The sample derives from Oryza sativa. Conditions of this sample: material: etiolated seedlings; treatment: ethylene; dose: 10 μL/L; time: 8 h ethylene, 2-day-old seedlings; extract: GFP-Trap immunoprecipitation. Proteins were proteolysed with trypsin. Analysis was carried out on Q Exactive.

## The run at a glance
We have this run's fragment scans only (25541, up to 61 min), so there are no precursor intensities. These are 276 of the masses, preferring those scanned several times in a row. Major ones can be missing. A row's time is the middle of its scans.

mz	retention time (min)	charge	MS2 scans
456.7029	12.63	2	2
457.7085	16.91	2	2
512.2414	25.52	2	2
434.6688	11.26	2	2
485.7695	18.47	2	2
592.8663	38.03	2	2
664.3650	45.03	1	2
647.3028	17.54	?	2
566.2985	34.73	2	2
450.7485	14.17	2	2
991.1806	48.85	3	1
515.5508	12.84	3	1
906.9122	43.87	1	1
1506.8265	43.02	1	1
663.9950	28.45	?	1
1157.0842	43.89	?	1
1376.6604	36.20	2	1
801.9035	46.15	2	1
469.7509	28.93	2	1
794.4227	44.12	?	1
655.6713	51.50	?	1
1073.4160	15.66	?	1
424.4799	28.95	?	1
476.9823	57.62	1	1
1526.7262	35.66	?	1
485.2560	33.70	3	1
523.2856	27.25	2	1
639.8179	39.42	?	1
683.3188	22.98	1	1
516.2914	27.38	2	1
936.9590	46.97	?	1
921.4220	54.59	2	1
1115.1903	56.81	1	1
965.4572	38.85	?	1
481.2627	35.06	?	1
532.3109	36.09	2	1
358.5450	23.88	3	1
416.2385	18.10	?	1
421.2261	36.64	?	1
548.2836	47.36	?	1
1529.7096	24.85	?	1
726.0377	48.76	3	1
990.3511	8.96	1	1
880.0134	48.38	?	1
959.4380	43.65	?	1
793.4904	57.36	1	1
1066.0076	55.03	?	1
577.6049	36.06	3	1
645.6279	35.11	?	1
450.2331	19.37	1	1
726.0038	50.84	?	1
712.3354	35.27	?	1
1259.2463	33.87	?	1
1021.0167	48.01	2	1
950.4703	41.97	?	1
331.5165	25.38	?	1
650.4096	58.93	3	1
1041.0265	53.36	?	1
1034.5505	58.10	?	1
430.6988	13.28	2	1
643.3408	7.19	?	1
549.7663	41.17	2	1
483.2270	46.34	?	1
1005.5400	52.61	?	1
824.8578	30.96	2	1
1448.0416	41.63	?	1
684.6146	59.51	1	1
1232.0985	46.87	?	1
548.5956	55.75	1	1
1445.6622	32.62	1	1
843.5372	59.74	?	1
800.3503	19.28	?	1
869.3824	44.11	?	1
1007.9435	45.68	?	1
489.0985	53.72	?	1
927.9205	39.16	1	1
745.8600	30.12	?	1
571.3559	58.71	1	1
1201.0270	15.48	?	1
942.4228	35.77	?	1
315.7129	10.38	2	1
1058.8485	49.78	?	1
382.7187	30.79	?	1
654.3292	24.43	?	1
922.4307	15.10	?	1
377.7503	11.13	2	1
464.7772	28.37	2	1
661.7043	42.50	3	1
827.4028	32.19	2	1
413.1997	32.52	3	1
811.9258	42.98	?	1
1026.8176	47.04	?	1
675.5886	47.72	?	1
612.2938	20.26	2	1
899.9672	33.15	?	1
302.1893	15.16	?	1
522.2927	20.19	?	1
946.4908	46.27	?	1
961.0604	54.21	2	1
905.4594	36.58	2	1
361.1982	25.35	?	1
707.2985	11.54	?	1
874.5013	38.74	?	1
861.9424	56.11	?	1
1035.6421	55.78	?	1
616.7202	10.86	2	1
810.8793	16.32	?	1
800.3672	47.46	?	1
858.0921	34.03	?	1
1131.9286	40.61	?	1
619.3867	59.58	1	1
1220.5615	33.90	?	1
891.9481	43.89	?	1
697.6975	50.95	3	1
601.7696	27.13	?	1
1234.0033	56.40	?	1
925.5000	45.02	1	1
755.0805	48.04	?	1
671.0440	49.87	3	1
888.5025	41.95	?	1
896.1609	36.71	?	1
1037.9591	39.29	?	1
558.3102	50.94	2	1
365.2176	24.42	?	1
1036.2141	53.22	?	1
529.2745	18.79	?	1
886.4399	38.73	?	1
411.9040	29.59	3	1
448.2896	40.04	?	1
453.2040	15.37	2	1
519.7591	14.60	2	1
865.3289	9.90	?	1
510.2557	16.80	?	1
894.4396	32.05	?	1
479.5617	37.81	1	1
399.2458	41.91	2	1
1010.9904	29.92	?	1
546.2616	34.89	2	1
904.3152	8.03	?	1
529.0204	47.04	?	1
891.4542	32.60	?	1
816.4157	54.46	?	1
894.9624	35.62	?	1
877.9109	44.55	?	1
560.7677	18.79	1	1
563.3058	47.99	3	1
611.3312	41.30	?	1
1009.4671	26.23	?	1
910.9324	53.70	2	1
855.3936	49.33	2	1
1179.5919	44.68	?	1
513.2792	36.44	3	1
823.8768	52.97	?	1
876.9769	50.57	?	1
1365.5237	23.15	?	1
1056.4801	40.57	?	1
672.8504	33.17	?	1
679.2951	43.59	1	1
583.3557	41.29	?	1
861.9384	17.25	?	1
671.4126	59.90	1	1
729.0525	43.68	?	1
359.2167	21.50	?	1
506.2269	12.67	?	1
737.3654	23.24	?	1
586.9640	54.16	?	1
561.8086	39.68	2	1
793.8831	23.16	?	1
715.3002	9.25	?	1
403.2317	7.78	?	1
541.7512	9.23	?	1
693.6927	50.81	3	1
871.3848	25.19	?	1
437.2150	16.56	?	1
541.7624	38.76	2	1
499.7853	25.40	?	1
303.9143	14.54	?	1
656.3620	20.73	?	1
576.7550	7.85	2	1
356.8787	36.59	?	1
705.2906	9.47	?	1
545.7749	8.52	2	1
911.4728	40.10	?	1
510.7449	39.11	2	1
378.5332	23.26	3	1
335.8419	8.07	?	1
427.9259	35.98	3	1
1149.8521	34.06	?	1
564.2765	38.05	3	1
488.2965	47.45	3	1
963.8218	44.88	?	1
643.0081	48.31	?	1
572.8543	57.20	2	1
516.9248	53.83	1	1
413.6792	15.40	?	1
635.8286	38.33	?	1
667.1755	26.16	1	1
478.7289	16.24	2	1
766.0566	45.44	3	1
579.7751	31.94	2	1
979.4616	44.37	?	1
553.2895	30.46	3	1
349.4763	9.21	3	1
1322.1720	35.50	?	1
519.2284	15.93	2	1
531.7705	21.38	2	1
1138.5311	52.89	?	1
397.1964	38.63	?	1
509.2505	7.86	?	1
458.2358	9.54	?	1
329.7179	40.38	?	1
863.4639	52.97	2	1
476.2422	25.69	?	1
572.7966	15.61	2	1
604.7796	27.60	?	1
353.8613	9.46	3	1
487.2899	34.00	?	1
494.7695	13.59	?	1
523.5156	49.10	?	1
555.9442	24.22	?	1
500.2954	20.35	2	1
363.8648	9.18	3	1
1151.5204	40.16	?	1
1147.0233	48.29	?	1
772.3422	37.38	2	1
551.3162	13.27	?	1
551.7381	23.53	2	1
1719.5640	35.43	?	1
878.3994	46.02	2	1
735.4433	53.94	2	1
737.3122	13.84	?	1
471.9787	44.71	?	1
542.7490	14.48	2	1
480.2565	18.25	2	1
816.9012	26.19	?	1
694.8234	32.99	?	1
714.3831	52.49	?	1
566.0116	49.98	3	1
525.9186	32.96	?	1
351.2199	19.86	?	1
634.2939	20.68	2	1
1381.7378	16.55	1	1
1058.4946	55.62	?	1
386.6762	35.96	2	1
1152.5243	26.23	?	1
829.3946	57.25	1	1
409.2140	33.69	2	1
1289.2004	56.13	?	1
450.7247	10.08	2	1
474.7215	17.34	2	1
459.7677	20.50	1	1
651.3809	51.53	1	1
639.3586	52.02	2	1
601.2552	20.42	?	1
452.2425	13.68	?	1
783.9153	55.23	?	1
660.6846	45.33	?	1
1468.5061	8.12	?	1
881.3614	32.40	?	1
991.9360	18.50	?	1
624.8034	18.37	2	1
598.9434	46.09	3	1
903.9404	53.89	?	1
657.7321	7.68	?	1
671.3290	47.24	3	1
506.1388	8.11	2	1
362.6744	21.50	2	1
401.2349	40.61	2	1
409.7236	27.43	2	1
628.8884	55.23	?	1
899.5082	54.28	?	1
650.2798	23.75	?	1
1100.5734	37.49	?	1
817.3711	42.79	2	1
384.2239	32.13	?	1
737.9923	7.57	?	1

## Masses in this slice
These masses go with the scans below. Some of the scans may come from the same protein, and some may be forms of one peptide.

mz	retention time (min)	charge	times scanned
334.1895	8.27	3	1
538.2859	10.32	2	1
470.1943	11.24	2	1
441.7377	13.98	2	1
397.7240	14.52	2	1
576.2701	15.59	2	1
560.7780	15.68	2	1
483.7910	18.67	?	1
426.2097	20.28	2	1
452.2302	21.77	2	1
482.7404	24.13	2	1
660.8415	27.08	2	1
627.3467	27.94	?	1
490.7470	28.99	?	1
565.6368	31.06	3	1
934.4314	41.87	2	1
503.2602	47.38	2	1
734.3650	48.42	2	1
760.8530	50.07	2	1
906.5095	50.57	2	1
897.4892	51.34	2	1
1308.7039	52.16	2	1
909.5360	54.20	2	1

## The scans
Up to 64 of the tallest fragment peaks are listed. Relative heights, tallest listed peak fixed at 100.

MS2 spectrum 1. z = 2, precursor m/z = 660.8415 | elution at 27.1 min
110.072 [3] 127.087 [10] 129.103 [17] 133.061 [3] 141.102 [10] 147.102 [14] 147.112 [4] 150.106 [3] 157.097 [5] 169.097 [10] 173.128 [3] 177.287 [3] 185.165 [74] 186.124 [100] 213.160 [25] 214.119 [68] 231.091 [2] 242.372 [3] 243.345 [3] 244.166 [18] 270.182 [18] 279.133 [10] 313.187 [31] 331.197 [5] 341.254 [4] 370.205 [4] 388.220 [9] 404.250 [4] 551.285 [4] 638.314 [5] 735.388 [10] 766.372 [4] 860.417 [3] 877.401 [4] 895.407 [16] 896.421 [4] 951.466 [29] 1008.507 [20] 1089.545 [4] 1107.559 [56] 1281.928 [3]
Peak labels: 186.12 -> a2+, 185.17 -> VI-CO internal, 214.12 -> b2+, 1107.56 -> y10+, 313.19 -> b3+, 213.16 -> VI internal, 1008.51 -> y9+, 244.17 -> y2+, 129.10 -> y1-H2O+, 895.41 -> y8+, 388.22 -> y4+, 331.20 -> y3+, 638.31 -> y6+, 877.40 -> y8-H2O+, 370.21 -> y4-H2O+, 1089.55 -> y10-H2O+, 551.29 -> y5+, 147.11 -> y1+, 766.37 -> y7+
Rank 1: NVVIEQSYGSPK
ID confidence: confident

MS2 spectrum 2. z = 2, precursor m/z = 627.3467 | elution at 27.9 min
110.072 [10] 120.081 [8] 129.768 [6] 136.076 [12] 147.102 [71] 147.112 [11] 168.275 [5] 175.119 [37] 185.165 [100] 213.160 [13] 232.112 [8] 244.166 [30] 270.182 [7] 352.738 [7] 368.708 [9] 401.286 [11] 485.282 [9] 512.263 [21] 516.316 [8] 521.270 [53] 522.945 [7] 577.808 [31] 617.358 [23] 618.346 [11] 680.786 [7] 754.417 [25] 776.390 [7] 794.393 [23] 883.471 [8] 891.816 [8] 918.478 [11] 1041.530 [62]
Peak labels: 185.17 -> a2+, 1041.53 -> y9+, 521.27 -> y9++, 175.12 -> y1+, 577.81 -> y10++, 754.42 -> y6+, 617.36 -> y5+, 512.26 -> y9-H2O++, 213.16 -> b2+, 618.35 -> p-H2O++, 401.29 -> y3+, 110.07 -> H immonium, 368.71 -> y6-H2O++, 516.32 -> y4+, 883.47 -> y7+, 270.18 -> b3+
Rank 1: VIGTEHTDILR
ID confidence: confident

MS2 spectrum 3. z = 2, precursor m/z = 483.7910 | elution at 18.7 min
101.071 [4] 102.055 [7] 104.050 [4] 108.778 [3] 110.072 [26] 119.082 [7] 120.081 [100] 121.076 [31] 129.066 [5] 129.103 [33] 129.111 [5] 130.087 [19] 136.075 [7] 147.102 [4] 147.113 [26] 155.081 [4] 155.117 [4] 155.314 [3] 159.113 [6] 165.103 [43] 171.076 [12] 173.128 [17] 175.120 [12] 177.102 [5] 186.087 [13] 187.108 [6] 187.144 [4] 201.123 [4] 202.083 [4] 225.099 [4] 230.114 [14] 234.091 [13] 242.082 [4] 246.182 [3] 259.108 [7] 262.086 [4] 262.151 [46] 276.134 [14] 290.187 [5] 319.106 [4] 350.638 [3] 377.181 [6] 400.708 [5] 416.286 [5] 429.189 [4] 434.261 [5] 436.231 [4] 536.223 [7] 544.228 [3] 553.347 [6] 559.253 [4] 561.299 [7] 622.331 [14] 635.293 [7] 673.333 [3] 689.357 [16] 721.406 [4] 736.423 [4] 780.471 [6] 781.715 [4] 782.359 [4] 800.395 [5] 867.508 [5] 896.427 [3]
Peak labels: 129.10 -> y1-H2O+, 147.11 -> y1+, 110.07 -> H immonium, 130.09 -> y1-NH3+, 622.33 -> b6+, 553.35 -> y5+, 159.11 -> a2+, 780.47 -> y7+, 187.11 -> b2+, 434.26 -> y8++, 867.51 -> y8+, 416.29 -> y4+, 721.41 -> b7+, 246.18 -> y2+
Rank 1: VSNLHAVVK
ID confidence: confident

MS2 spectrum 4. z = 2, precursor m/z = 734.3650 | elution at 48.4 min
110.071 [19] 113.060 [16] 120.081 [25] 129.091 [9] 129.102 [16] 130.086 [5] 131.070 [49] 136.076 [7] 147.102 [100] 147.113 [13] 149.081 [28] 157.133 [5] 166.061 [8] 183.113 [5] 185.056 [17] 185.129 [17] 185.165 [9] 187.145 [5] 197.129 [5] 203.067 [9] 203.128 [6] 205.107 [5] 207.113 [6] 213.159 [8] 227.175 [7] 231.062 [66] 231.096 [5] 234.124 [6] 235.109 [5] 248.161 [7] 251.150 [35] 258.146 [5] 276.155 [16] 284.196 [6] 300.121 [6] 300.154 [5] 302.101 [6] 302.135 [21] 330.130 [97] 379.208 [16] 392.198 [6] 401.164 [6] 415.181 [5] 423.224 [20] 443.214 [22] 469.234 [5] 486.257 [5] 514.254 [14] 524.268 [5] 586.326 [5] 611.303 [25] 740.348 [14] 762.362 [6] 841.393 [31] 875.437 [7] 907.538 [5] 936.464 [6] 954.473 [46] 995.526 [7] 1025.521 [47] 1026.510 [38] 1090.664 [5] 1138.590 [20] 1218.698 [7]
Peak labels: 330.13 -> b3+, 231.06 -> b2+, 1025.52 -> y9+, 954.47 -> y8+, 841.39 -> y7+, 120.08 -> F immonium, 611.30 -> y5+, 443.21 -> b4+, 302.14 -> a3+, 1138.59 -> y10+, 423.22 -> y3+, 185.13 -> LA internal, 129.10 -> y1-H2O+, 276.16 -> y2+, 740.35 -> y6+, 514.25 -> b5+, 147.11 -> y1+, 185.17 -> VL-CO internal, 203.07 -> a2+, 213.16 -> VL internal, 936.46 -> y8-H2O+, 284.20 -> VLA internal, 258.15 -> y2-H2O+, 157.13 -> LA-CO internal, 486.26 -> a5+, 469.23 -> y8-NH3++, 231.10 -> TE internal, 524.27 -> y4+, 130.09 -> y1-NH3+
Rank 1: DDVLALTESTFEK
ID confidence: confident

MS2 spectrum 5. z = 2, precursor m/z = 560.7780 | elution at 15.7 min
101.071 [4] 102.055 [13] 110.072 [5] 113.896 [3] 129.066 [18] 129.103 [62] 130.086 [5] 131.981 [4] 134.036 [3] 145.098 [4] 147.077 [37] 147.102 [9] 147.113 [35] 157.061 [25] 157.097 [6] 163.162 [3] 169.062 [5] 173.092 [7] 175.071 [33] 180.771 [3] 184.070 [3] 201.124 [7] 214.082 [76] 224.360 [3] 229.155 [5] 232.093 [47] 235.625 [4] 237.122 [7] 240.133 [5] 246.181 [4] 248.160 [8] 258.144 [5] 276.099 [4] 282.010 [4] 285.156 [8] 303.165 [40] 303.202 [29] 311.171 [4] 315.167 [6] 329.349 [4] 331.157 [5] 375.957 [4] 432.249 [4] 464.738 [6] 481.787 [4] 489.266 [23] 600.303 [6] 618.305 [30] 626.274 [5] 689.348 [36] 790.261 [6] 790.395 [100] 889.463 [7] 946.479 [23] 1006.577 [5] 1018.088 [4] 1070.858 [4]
Peak labels: 790.40 -> y8+, 214.08 -> b3-H2O+, 129.10 -> y1-H2O+, 232.09 -> b3+, 303.17 -> a4+, 147.08 -> a2+, 689.35 -> y7+, 147.11 -> y1+, 175.07 -> b2+, 618.31 -> y6+, 303.20 -> y3+, 157.06 -> b2-H2O+, 489.27 -> y5+, 946.48 -> y10+, 102.06 -> E immonium, 173.09 -> TA internal, 889.46 -> y9+, 201.12 -> VT internal, 600.30 -> y6-H2O+, 464.74 -> y10-H2O++, 157.10 -> GV internal, 130.09 -> y1-NH3+, 240.13 -> GVT-H2O internal, 331.16 -> b4+, 258.14 -> GVT internal, 229.16 -> y2-NH3+, 145.10 -> TA-CO internal, 246.18 -> y2+, 432.25 -> y4+
Rank 1: SSGVTAEGEGVK
ID confidence: confident

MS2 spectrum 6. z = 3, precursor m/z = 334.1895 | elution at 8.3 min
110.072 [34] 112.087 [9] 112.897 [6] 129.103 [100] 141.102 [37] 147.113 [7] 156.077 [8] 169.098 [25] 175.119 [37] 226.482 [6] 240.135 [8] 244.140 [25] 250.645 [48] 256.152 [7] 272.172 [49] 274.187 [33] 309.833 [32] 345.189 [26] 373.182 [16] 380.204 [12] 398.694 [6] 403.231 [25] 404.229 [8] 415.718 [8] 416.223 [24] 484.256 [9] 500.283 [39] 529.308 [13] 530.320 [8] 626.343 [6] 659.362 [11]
Peak labels: 250.65 -> y4++, 500.28 -> y4+, 175.12 -> y1+, 274.19 -> y2+, 345.19 -> a3+, 403.23 -> y3+, 244.14 -> b2+, 373.18 -> b3+, 112.09 -> R-NH3 immonium, 484.26 -> b4-NH3+
Rank 1: RSEKPEVR
ID confidence: confident

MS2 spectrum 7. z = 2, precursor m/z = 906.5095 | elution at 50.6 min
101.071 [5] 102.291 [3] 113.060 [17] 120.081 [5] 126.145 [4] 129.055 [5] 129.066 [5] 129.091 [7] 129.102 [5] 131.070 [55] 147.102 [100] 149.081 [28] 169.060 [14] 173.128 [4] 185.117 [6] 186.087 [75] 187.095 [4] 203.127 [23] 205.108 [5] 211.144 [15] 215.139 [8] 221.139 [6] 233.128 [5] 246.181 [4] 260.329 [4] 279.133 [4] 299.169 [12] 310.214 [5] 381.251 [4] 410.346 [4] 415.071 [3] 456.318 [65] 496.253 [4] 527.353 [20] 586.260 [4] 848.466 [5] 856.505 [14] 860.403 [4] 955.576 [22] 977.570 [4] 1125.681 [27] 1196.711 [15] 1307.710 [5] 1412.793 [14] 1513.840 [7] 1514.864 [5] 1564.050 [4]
Peak labels: 186.09 -> b2+, 456.32 -> y4+, 1125.68 -> y11+, 955.58 -> y9+, 527.35 -> y5+, 211.14 -> PL internal, 1196.71 -> y12+, 1412.79 -> y14+, 169.06 -> b2-NH3+, 856.51 -> y8+, 299.17 -> b3+, 215.14 -> LT internal, 1513.84 -> y15+, 101.07 -> Q immonium, 129.07 -> AG internal, 129.10 -> y1-H2O+, 310.21 -> PLV internal, 246.18 -> y2+, 381.25 -> APLV internal
Rank 1: GQLTSEAGIVESLAPLVK
ID confidence: confident

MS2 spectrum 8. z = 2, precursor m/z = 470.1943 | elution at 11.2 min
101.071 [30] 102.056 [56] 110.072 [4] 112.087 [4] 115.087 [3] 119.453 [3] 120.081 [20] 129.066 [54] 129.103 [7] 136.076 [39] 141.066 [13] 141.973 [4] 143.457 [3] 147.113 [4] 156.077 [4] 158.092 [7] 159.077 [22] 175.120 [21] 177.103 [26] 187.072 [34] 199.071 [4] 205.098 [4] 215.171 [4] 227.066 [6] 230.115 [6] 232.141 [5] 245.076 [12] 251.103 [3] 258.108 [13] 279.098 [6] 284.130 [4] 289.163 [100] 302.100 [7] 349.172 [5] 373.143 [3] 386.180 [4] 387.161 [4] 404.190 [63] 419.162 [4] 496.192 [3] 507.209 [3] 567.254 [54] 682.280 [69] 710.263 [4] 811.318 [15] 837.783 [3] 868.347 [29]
Peak labels: 289.16 -> y3+, 682.28 -> y6+, 404.19 -> y4+, 102.06 -> E immonium, 567.25 -> y5+, 129.07 -> b2+, 136.08 -> Y immonium, 187.07 -> GE internal, 101.07 -> a2+, 868.35 -> y8+, 159.08 -> GE-CO internal, 175.12 -> y1+, 811.32 -> y7+, 258.11 -> b3+, 245.08 -> ED internal, 302.10 -> GED internal, 158.09 -> y1-NH3+, 227.07 -> ED-H2O internal, 279.10 -> DY internal, 230.12 -> a3+, 232.14 -> y2+, 386.18 -> y4-H2O+, 112.09 -> R-NH3 immonium, 284.13 -> y5++, 387.16 -> y4-NH3+, 251.10 -> DY-CO internal
Rank 1: AGEDYDGGR
ID confidence: confident

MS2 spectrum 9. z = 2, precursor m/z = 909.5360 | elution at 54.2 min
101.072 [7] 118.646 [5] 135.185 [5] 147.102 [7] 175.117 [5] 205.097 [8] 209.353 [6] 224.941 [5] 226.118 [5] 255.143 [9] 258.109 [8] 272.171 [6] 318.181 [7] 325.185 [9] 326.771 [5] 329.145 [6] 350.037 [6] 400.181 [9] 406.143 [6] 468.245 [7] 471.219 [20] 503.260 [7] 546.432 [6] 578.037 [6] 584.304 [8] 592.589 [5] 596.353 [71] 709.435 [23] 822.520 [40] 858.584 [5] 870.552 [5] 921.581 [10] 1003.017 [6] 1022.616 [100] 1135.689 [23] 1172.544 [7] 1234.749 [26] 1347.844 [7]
Peak labels: 1022.62 -> y9+, 1234.75 -> y11+, 1135.69 -> y10+, 471.22 -> b5+, 400.18 -> b4+, 584.30 -> b6+, 1347.84 -> y12+, 101.07 -> Q immonium, 329.15 -> AQE internal, 175.12 -> y1+
Rank 1: AAQEAIVLPPWVALAIR
ID confidence: probable

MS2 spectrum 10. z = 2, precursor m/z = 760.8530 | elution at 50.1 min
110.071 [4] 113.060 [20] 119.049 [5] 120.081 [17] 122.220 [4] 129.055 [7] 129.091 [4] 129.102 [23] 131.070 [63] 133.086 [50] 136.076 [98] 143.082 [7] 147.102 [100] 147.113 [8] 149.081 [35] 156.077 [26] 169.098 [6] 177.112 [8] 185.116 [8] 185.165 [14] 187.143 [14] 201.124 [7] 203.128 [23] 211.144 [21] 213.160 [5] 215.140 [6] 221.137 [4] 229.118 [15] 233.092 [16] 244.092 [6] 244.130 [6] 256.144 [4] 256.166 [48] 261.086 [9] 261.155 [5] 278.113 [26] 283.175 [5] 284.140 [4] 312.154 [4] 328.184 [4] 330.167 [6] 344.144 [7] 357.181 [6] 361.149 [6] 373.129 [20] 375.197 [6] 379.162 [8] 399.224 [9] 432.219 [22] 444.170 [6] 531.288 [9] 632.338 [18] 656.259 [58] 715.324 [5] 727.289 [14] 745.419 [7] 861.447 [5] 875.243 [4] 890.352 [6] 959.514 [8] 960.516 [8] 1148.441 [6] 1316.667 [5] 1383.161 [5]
Peak labels: 136.08 -> Y immonium, 656.26 -> y5+, 256.17 -> b3+, 156.08 -> y1+, 373.13 -> y3+, 120.08 -> F immonium, 727.29 -> y6+, 143.08 -> b2+, 444.17 -> PWC[Carbamidomethyl] internal, 1148.44 -> y9-H2O+, 890.35 -> y7+, 110.07 -> H immonium
Rank 1: AALVEFYAPWC[Carbamidomethyl]GH
ID confidence: confident

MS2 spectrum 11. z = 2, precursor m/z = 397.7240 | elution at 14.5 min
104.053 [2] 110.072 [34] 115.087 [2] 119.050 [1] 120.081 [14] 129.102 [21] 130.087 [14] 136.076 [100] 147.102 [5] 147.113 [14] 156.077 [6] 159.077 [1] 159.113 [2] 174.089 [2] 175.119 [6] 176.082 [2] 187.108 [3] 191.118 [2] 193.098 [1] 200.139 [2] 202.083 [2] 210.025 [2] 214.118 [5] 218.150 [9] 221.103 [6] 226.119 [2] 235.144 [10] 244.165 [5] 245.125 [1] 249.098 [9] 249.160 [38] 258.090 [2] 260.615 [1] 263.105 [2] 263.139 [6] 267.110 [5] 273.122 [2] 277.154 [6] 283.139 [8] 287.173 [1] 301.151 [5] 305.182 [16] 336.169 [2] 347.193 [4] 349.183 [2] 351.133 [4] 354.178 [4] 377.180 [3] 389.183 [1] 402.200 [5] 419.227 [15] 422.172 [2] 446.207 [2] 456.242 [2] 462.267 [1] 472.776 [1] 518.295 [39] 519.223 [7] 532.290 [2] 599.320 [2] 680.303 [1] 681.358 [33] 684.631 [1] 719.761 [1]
Peak labels: 136.08 -> Y immonium, 518.30 -> y5+, 249.16 -> a2+, 681.36 -> y6+, 129.10 -> y1-H2O+, 305.18 -> y3+, 419.23 -> y4+, 147.11 -> y1+, 130.09 -> y1-NH3+, 235.14 -> YV-CO internal, 218.15 -> y2+, 283.14 -> VNS-H2O internal, 277.15 -> b2+, 263.14 -> YV internal, 402.20 -> y4-NH3+, 214.12 -> VN internal, 301.15 -> VNS internal, 377.18 -> YVN internal, 202.08 -> NS internal, 273.12 -> NSA internal, 200.14 -> y2-H2O+, 174.09 -> NS-CO internal, 287.17 -> y3-H2O+, 159.08 -> SA internal
Rank 1: IYVNSAK
ID confidence: confident

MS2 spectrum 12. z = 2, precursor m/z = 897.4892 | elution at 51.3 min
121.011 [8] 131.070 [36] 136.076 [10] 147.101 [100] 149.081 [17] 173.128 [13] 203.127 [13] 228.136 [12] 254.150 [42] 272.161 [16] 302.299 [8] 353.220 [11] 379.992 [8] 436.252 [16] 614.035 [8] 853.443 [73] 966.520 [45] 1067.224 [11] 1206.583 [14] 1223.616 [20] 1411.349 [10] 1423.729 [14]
Peak labels: 853.44 -> y7+, 966.52 -> y8+, 254.15 -> b3-H2O+, 1223.62 -> y10+, 272.16 -> b3+, 1206.58 -> y10-NH3+, 1423.73 -> y12+, 353.22 -> b4-H2O+
Rank 1: LGTVTVQELPFFDTVK
ID confidence: probable

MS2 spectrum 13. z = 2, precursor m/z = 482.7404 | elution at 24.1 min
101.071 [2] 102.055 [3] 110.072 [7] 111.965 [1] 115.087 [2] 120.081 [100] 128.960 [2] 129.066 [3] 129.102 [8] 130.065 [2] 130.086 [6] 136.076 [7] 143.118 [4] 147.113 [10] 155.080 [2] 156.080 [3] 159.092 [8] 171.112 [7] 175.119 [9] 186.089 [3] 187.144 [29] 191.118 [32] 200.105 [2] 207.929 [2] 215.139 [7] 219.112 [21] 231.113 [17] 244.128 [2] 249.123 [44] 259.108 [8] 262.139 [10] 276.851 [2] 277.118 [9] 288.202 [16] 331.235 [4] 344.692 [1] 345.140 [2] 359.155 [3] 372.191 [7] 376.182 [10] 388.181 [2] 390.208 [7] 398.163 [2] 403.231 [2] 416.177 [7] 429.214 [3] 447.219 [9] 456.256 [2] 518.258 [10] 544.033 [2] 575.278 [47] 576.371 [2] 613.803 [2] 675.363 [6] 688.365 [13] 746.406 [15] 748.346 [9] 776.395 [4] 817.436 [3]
Peak labels: 120.08 -> F immonium, 575.28 -> y6+, 249.12 -> a2+, 688.37 -> y7+, 518.26 -> b5+, 376.18 -> y3+, 262.14 -> y2+, 147.11 -> y1+, 447.22 -> b4+, 277.12 -> b2+, 129.10 -> y1-H2O+, 259.11 -> b2-H2O+, 171.11 -> LG internal, 372.19 -> b3-H2O+, 130.09 -> y1-NH3+, 143.12 -> LG-CO internal, 102.06 -> a1+, 429.21 -> b4-H2O+, 186.09 -> AN internal, 359.16 -> y3-NH3+, 129.07 -> GA internal, 200.11 -> GAA internal, 101.07 -> GA-CO internal, 244.13 -> y2-H2O+
Rank 1: EFLGAANDK
ID confidence: confident
Looks chimeric with: FAAGTDAIAK, 2+, precursor 482.76. Ions: 219.11 -> b2+, 331.24 -> y3+, 675.36 -> y7+, 746.41 -> y8+, 817.44 -> y9+

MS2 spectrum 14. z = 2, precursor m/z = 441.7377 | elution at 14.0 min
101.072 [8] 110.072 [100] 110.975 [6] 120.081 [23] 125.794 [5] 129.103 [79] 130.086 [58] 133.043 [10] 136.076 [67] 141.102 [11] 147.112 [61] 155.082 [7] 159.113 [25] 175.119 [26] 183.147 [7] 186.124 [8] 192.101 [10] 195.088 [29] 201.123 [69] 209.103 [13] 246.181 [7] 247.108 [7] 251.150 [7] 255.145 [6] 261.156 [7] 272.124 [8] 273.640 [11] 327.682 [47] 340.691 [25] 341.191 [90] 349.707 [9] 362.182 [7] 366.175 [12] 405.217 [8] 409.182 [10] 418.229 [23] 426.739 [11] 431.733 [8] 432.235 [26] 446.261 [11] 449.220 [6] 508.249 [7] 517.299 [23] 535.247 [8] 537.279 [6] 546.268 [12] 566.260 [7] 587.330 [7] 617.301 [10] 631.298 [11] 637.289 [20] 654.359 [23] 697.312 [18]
Peak labels: 110.07 -> H immonium, 129.10 -> y1-H2O+, 201.12 -> a2+, 147.11 -> y1+, 130.09 -> y1-NH3+, 327.68 -> y6++, 654.36 -> y6+, 517.30 -> y5+, 637.29 -> b6+, 366.18 -> b3+, 446.26 -> y4+, 409.18 -> HAEA internal, 272.12 -> AEA internal, 566.26 -> b5+, 246.18 -> y2+
Rank 1: DIHAEAVK
ID confidence: confident

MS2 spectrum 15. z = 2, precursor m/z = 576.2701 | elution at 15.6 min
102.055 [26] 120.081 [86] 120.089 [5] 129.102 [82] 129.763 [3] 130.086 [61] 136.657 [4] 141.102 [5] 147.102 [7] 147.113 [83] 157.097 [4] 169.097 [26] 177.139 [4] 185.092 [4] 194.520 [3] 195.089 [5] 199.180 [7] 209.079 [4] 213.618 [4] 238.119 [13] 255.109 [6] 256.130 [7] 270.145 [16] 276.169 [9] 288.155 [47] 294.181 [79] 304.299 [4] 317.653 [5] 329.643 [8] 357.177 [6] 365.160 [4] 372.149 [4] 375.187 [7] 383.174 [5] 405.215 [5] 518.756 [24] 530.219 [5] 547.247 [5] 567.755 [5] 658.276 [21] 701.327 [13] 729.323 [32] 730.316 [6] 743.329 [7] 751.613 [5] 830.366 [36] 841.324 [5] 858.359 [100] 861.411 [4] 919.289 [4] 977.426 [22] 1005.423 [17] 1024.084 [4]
Peak labels: 858.36 -> b7+, 120.08 -> F immonium, 147.11 -> y1+, 129.10 -> y1-H2O+, 294.18 -> y2+, 130.09 -> y1-NH3+, 830.37 -> a7+, 729.32 -> b6+, 102.06 -> E immonium, 518.76 -> y8++, 977.43 -> a8+, 658.28 -> b5+, 1005.42 -> b8+, 276.17 -> y2-H2O+, 329.64 -> b5++, 255.11 -> b2-NH3+, 567.76 -> p-NH3++, 405.22 -> y3-H2O+, 841.32 -> b7-NH3+, 530.22 -> b4+, 365.16 -> b6++
Rank 1: DREEQAEFK
ID confidence: confident

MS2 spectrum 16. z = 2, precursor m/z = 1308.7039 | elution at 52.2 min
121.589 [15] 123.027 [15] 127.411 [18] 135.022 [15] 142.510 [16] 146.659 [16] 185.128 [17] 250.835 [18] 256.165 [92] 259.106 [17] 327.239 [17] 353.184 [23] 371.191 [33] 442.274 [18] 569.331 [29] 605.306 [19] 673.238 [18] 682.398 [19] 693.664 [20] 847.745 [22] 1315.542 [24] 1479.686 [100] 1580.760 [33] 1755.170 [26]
Peak labels: 256.17 -> b3+, 1580.76 -> y14+, 371.19 -> VPSS internal, 569.33 -> PSSVVV internal, 605.31 -> y5+, 185.13 -> b2+
Rank 1: IAAVPSSVVVLTPETFDSVVLDETK
ID confidence: possible

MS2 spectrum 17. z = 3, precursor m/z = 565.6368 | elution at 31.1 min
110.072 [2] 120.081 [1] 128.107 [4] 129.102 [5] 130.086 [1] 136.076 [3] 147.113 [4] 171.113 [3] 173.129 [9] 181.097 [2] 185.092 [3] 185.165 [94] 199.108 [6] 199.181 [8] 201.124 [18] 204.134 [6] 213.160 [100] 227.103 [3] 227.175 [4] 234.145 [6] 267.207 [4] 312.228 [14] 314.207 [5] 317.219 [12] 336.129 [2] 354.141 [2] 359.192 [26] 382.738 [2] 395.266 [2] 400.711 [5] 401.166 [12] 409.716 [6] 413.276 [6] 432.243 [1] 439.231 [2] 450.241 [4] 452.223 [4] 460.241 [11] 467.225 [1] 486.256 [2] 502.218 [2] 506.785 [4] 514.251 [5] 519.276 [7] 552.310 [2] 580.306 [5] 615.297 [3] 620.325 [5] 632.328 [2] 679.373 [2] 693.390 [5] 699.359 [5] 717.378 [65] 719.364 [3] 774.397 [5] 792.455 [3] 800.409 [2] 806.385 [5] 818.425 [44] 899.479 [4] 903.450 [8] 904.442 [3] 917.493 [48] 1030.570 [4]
Peak labels: 460.24 -> y4+, 903.45 -> y9+, 199.18 -> a2+, 234.15 -> y2+, 693.39 -> b6+, 514.25 -> y5-NH3+, 129.10 -> y1-H2O+, 580.31 -> b5+, 806.39 -> y8+, 147.11 -> y1+, 452.22 -> y9++, 227.18 -> b2+, 719.36 -> y7+, 615.30 -> y6-NH3+, 792.46 -> b7+, 110.07 -> H immonium, 632.33 -> y6+, 552.31 -> a5+, 130.09 -> y1-NH3+
Rank 1: LLESHLVPSSTAPESK
ID confidence: probable
Looks chimeric with: VLVTPTSDLGK, 2+, precursor 565.33. Ions: 204.13 -> y2+, 213.16 -> b2+, 312.23 -> b3+, 317.22 -> y3+, 413.28 -> b4+, 432.24 -> y4+, 519.28 -> y5+, 620.33 -> y6+, 717.38 -> y7+, 818.43 -> y8+, 917.49 -> y9+, 1030.57 -> y10+

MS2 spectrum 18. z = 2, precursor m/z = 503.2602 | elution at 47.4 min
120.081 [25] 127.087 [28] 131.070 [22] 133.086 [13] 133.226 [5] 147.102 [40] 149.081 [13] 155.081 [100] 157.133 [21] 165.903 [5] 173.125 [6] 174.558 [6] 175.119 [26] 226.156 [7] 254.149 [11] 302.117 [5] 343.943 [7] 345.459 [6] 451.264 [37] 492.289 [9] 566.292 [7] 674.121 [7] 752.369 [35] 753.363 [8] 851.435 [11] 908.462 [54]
Peak labels: 155.08 -> b2+, 908.46 -> y7+, 752.37 -> y5+, 127.09 -> a2+, 175.12 -> y1+, 851.44 -> y6+, 254.15 -> b3+, 566.29 -> y4+, 226.16 -> a3+
Rank 1: PGVWEYVR
ID confidence: possible
Lower-ranked matches: PGVWDYIR (unlikely)

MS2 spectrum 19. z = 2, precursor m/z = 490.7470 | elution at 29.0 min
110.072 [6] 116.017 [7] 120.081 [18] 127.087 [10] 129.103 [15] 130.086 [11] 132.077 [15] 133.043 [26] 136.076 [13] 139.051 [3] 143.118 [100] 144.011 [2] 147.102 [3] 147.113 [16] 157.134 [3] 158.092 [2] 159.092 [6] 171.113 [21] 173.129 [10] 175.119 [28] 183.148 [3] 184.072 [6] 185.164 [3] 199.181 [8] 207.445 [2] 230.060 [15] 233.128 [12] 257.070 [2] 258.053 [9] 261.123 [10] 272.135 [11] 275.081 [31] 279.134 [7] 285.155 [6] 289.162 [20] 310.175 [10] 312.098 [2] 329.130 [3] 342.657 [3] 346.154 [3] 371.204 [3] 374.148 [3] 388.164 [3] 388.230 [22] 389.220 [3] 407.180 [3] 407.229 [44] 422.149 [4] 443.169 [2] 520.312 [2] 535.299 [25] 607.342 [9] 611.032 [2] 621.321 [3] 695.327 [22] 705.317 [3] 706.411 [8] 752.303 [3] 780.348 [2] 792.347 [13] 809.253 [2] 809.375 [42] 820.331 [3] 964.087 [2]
Peak labels: 407.23 -> y3+, 275.08 -> b2+, 133.04 -> a1+, 147.11 -> y1+, 129.10 -> y1-H2O+, 136.08 -> Y immonium, 130.09 -> y1-NH3+, 310.18 -> y2+, 607.34 -> y5+, 258.05 -> b2-NH3+, 706.41 -> y6+, 374.15 -> b3+, 389.22 -> y3-H2O+, 346.15 -> a3+, 257.07 -> b2-H2O+, 443.17 -> b4-H2O+, 520.31 -> y4+
Rank 1: C[Carbamidomethyl]NVSLPYK
ID confidence: confident

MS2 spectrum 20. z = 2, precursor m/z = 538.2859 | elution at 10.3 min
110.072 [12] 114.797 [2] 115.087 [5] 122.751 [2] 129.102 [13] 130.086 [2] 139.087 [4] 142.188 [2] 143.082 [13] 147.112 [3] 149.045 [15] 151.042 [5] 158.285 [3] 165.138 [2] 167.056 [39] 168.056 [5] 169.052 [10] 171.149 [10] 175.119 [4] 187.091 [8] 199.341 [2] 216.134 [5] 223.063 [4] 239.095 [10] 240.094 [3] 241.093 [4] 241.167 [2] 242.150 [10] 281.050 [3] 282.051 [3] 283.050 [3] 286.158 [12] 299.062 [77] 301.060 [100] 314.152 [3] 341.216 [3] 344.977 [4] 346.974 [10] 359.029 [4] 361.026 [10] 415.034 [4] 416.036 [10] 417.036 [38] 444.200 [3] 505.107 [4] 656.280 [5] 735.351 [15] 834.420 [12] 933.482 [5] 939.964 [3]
Peak labels: 735.35 -> y6+, 143.08 -> b2+, 129.10 -> y1-H2O+, 834.42 -> y7+, 242.15 -> b3+, 933.48 -> y8+, 115.09 -> a2+, 341.22 -> b4+, 147.11 -> y1+, 130.09 -> y1-NH3+
Rank 1: AAVVDEESKK
ID confidence: likely

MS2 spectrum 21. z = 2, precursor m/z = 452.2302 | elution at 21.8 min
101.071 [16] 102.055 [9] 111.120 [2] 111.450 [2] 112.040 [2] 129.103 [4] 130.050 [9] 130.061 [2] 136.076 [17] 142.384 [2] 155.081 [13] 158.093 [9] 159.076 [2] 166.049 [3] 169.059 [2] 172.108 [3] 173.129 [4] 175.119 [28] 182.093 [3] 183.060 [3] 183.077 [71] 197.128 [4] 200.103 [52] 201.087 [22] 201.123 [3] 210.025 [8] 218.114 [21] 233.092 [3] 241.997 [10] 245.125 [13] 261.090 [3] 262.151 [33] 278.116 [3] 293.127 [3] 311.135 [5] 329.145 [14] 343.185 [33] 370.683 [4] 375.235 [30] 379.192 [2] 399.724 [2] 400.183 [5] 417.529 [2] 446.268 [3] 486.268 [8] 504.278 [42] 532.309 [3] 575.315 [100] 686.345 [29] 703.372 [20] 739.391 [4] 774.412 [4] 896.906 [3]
Peak labels: 575.32 -> y5+, 183.08 -> b2-H2O+, 200.10 -> AQ internal, 504.28 -> y4+, 262.15 -> y2+, 343.19 -> y6-H2O++, 375.24 -> y3+, 686.35 -> y6-NH3+, 175.12 -> y1+, 201.09 -> b2+, 703.37 -> y6+, 101.07 -> Q immonium, 329.15 -> b3+, 245.13 -> y2-NH3+, 158.09 -> y1-NH3+, 130.05 -> b1+, 102.06 -> a1+, 486.27 -> y4-H2O+, 311.14 -> b3-H2O+, 400.18 -> b4+, 173.13 -> LS-CO internal, 774.41 -> y7+, 201.12 -> LS internal, 172.11 -> AQ-CO internal, 379.19 -> y7-NH3++
Rank 1: [Acetyl]-SAQAELSR
ID confidence: confident

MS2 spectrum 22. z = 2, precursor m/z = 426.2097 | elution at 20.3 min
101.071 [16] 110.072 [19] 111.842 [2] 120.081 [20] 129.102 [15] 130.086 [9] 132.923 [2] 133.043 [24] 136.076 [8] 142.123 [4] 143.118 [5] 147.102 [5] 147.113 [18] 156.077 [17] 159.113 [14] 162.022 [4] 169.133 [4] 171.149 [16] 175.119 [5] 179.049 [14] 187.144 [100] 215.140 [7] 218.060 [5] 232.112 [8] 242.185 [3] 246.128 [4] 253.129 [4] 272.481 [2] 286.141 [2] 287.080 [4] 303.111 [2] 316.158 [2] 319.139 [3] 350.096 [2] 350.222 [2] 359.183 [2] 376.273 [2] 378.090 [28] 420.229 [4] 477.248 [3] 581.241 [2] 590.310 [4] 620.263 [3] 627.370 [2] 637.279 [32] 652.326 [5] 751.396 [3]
Peak labels: 187.14 -> a2+, 637.28 -> y5+, 378.09 -> C[Carbamidomethyl]GC[Carbamidomethyl] internal, 133.04 -> C(cam) immonium, 147.11 -> y1+, 129.10 -> y1-H2O+, 130.09 -> y1-NH3+, 215.14 -> b2+, 420.23 -> y3+, 477.25 -> y4+, 620.26 -> y5-NH3+, 242.19 -> y2-H2O+, 319.14 -> y5++
Rank 1: TIC[Carbamidomethyl]GC[Carbamidomethyl]LK
ID confidence: probable

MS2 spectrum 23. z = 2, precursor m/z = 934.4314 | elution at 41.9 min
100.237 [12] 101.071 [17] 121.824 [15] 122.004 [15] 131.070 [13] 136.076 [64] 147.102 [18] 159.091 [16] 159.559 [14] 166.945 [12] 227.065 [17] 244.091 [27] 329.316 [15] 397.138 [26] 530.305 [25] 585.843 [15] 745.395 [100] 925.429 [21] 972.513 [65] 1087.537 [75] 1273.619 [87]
Peak labels: 745.40 -> y7+, 1273.62 -> y11+, 1087.54 -> y10+, 972.51 -> y9+, 136.08 -> Y immonium, 244.09 -> b2+, 530.31 -> y5+, 925.43 -> p-H2O++, 101.07 -> a1+, 227.07 -> b2-NH3+, 159.09 -> W immonium
Rank 1: QDSTYWDNISQGGLQR
ID confidence: probable

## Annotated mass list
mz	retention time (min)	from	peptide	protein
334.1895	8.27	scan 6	RSEKPEVR	60S ribosomal protein L24 (B9ETV8)
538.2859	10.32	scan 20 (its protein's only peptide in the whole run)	AAVVDEESKK (uncertain)	Glycosyltransferase (A0A0P0VKZ1), if the peptide is right (rests on one peptide)
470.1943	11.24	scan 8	AGEDYDGGR	PDIL2-1 (or a close relative)
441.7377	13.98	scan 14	DIHAEAVK	60S ribosomal protein L24 (B9ETV8)
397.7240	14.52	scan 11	IYVNSAK	PDIL2-1
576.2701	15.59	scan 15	DREEQAEFK	SUS2
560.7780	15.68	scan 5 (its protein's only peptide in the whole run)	SSGVTAEGEGVK	Os03g0406200 (rests on one peptide)
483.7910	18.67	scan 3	VSNLHAVVK	Chaperonin CPN60-1, mitochondrial, putative, expressed (Q7G2N7)
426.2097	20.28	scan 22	TIC[Carbamidomethyl]GC[Carbamidomethyl]LK	Non-specific lipid-transfer protein (A0A8J8Y712)
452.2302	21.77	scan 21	[Acetyl]-SAQAELSR	GF14B
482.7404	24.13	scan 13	EFLGAANDK	PDIL2-1 (or a close relative)
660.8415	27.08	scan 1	NVVIEQSYGSPK	Chaperonin CPN60-1, mitochondrial, putative, expressed (Q7G2N7)
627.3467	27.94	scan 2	VIGTEHTDILR	SUS2
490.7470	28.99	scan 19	C[Carbamidomethyl]NVSLPYK	Non-specific lipid-transfer protein (A0A8J8Y712)
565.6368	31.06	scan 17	LLESHLVPSSTAPESK	GF14B
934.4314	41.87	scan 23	QDSTYWDNISQGGLQR	SUS2
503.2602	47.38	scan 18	PGVWEYVR (uncertain)	-
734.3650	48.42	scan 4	DDVLALTESTFEK	PDIL2-1
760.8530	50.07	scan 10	AALVEFYAPWC[Carbamidomethyl]GH	PDIL2-1
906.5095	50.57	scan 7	GQLTSEAGIVESLAPLVK	PDIL2-1
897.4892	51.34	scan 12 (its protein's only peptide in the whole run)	LGTVTVQELPFFDTVK	Glycine cleavage system P protein (A2ZX46) (rests on one peptide)
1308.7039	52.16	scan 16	IAAVPSSVVVLTPETFDSVVLDETK (uncertain)	PDIL2-1, if the peptide is right
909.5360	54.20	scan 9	AAQEAIVLPPWVALAIR	SUS2

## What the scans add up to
- Scans 1 and 3: 2 peptides of Chaperonin CPN60-1, mitochondrial, putative, expressed (LOC_Os10g32550, Q7G2N7). These scans cover residues 128-139 and 318-326 of its 634 residues.
- Scans 2, 9, 15 and 23: 4 peptides of Sucrose synthase 2 (SUS2, P30298). These scans cover residues 70-86, 351-361, 614-622 and 728-743 of its 808 residues.
- Scans 4, 7, 8, 10, 11 and 13: 6 peptides of Protein disulfide isomerase-like 2-1 (PDIL2-1, Q75M08). These scans cover residues 30-42, 49-61, 235-243, 264-290 and 315-321 of its 366 residues. 2 of the peptides could also come from a close relative. Scan 16 may belong here too.
- Scans 6 and 14: 2 peptides of 60S ribosomal protein L24 (Os01g0815800, B9ETV8). These scans cover residues 64-71 and 97-104 of its 162 residues.
- Scans 17 and 21: 2 peptides of 14-3-3-like protein GF14-B (GF14B, Q7XTE8). These scans cover residues 2-9 and 110-125 of its 262 residues.
- Scans 19 and 22: 2 peptides of Non-specific lipid-transfer protein (Os01g0822900, A0A8J8Y712). These scans cover residues 74-80 and 102-109 of its 120 residues.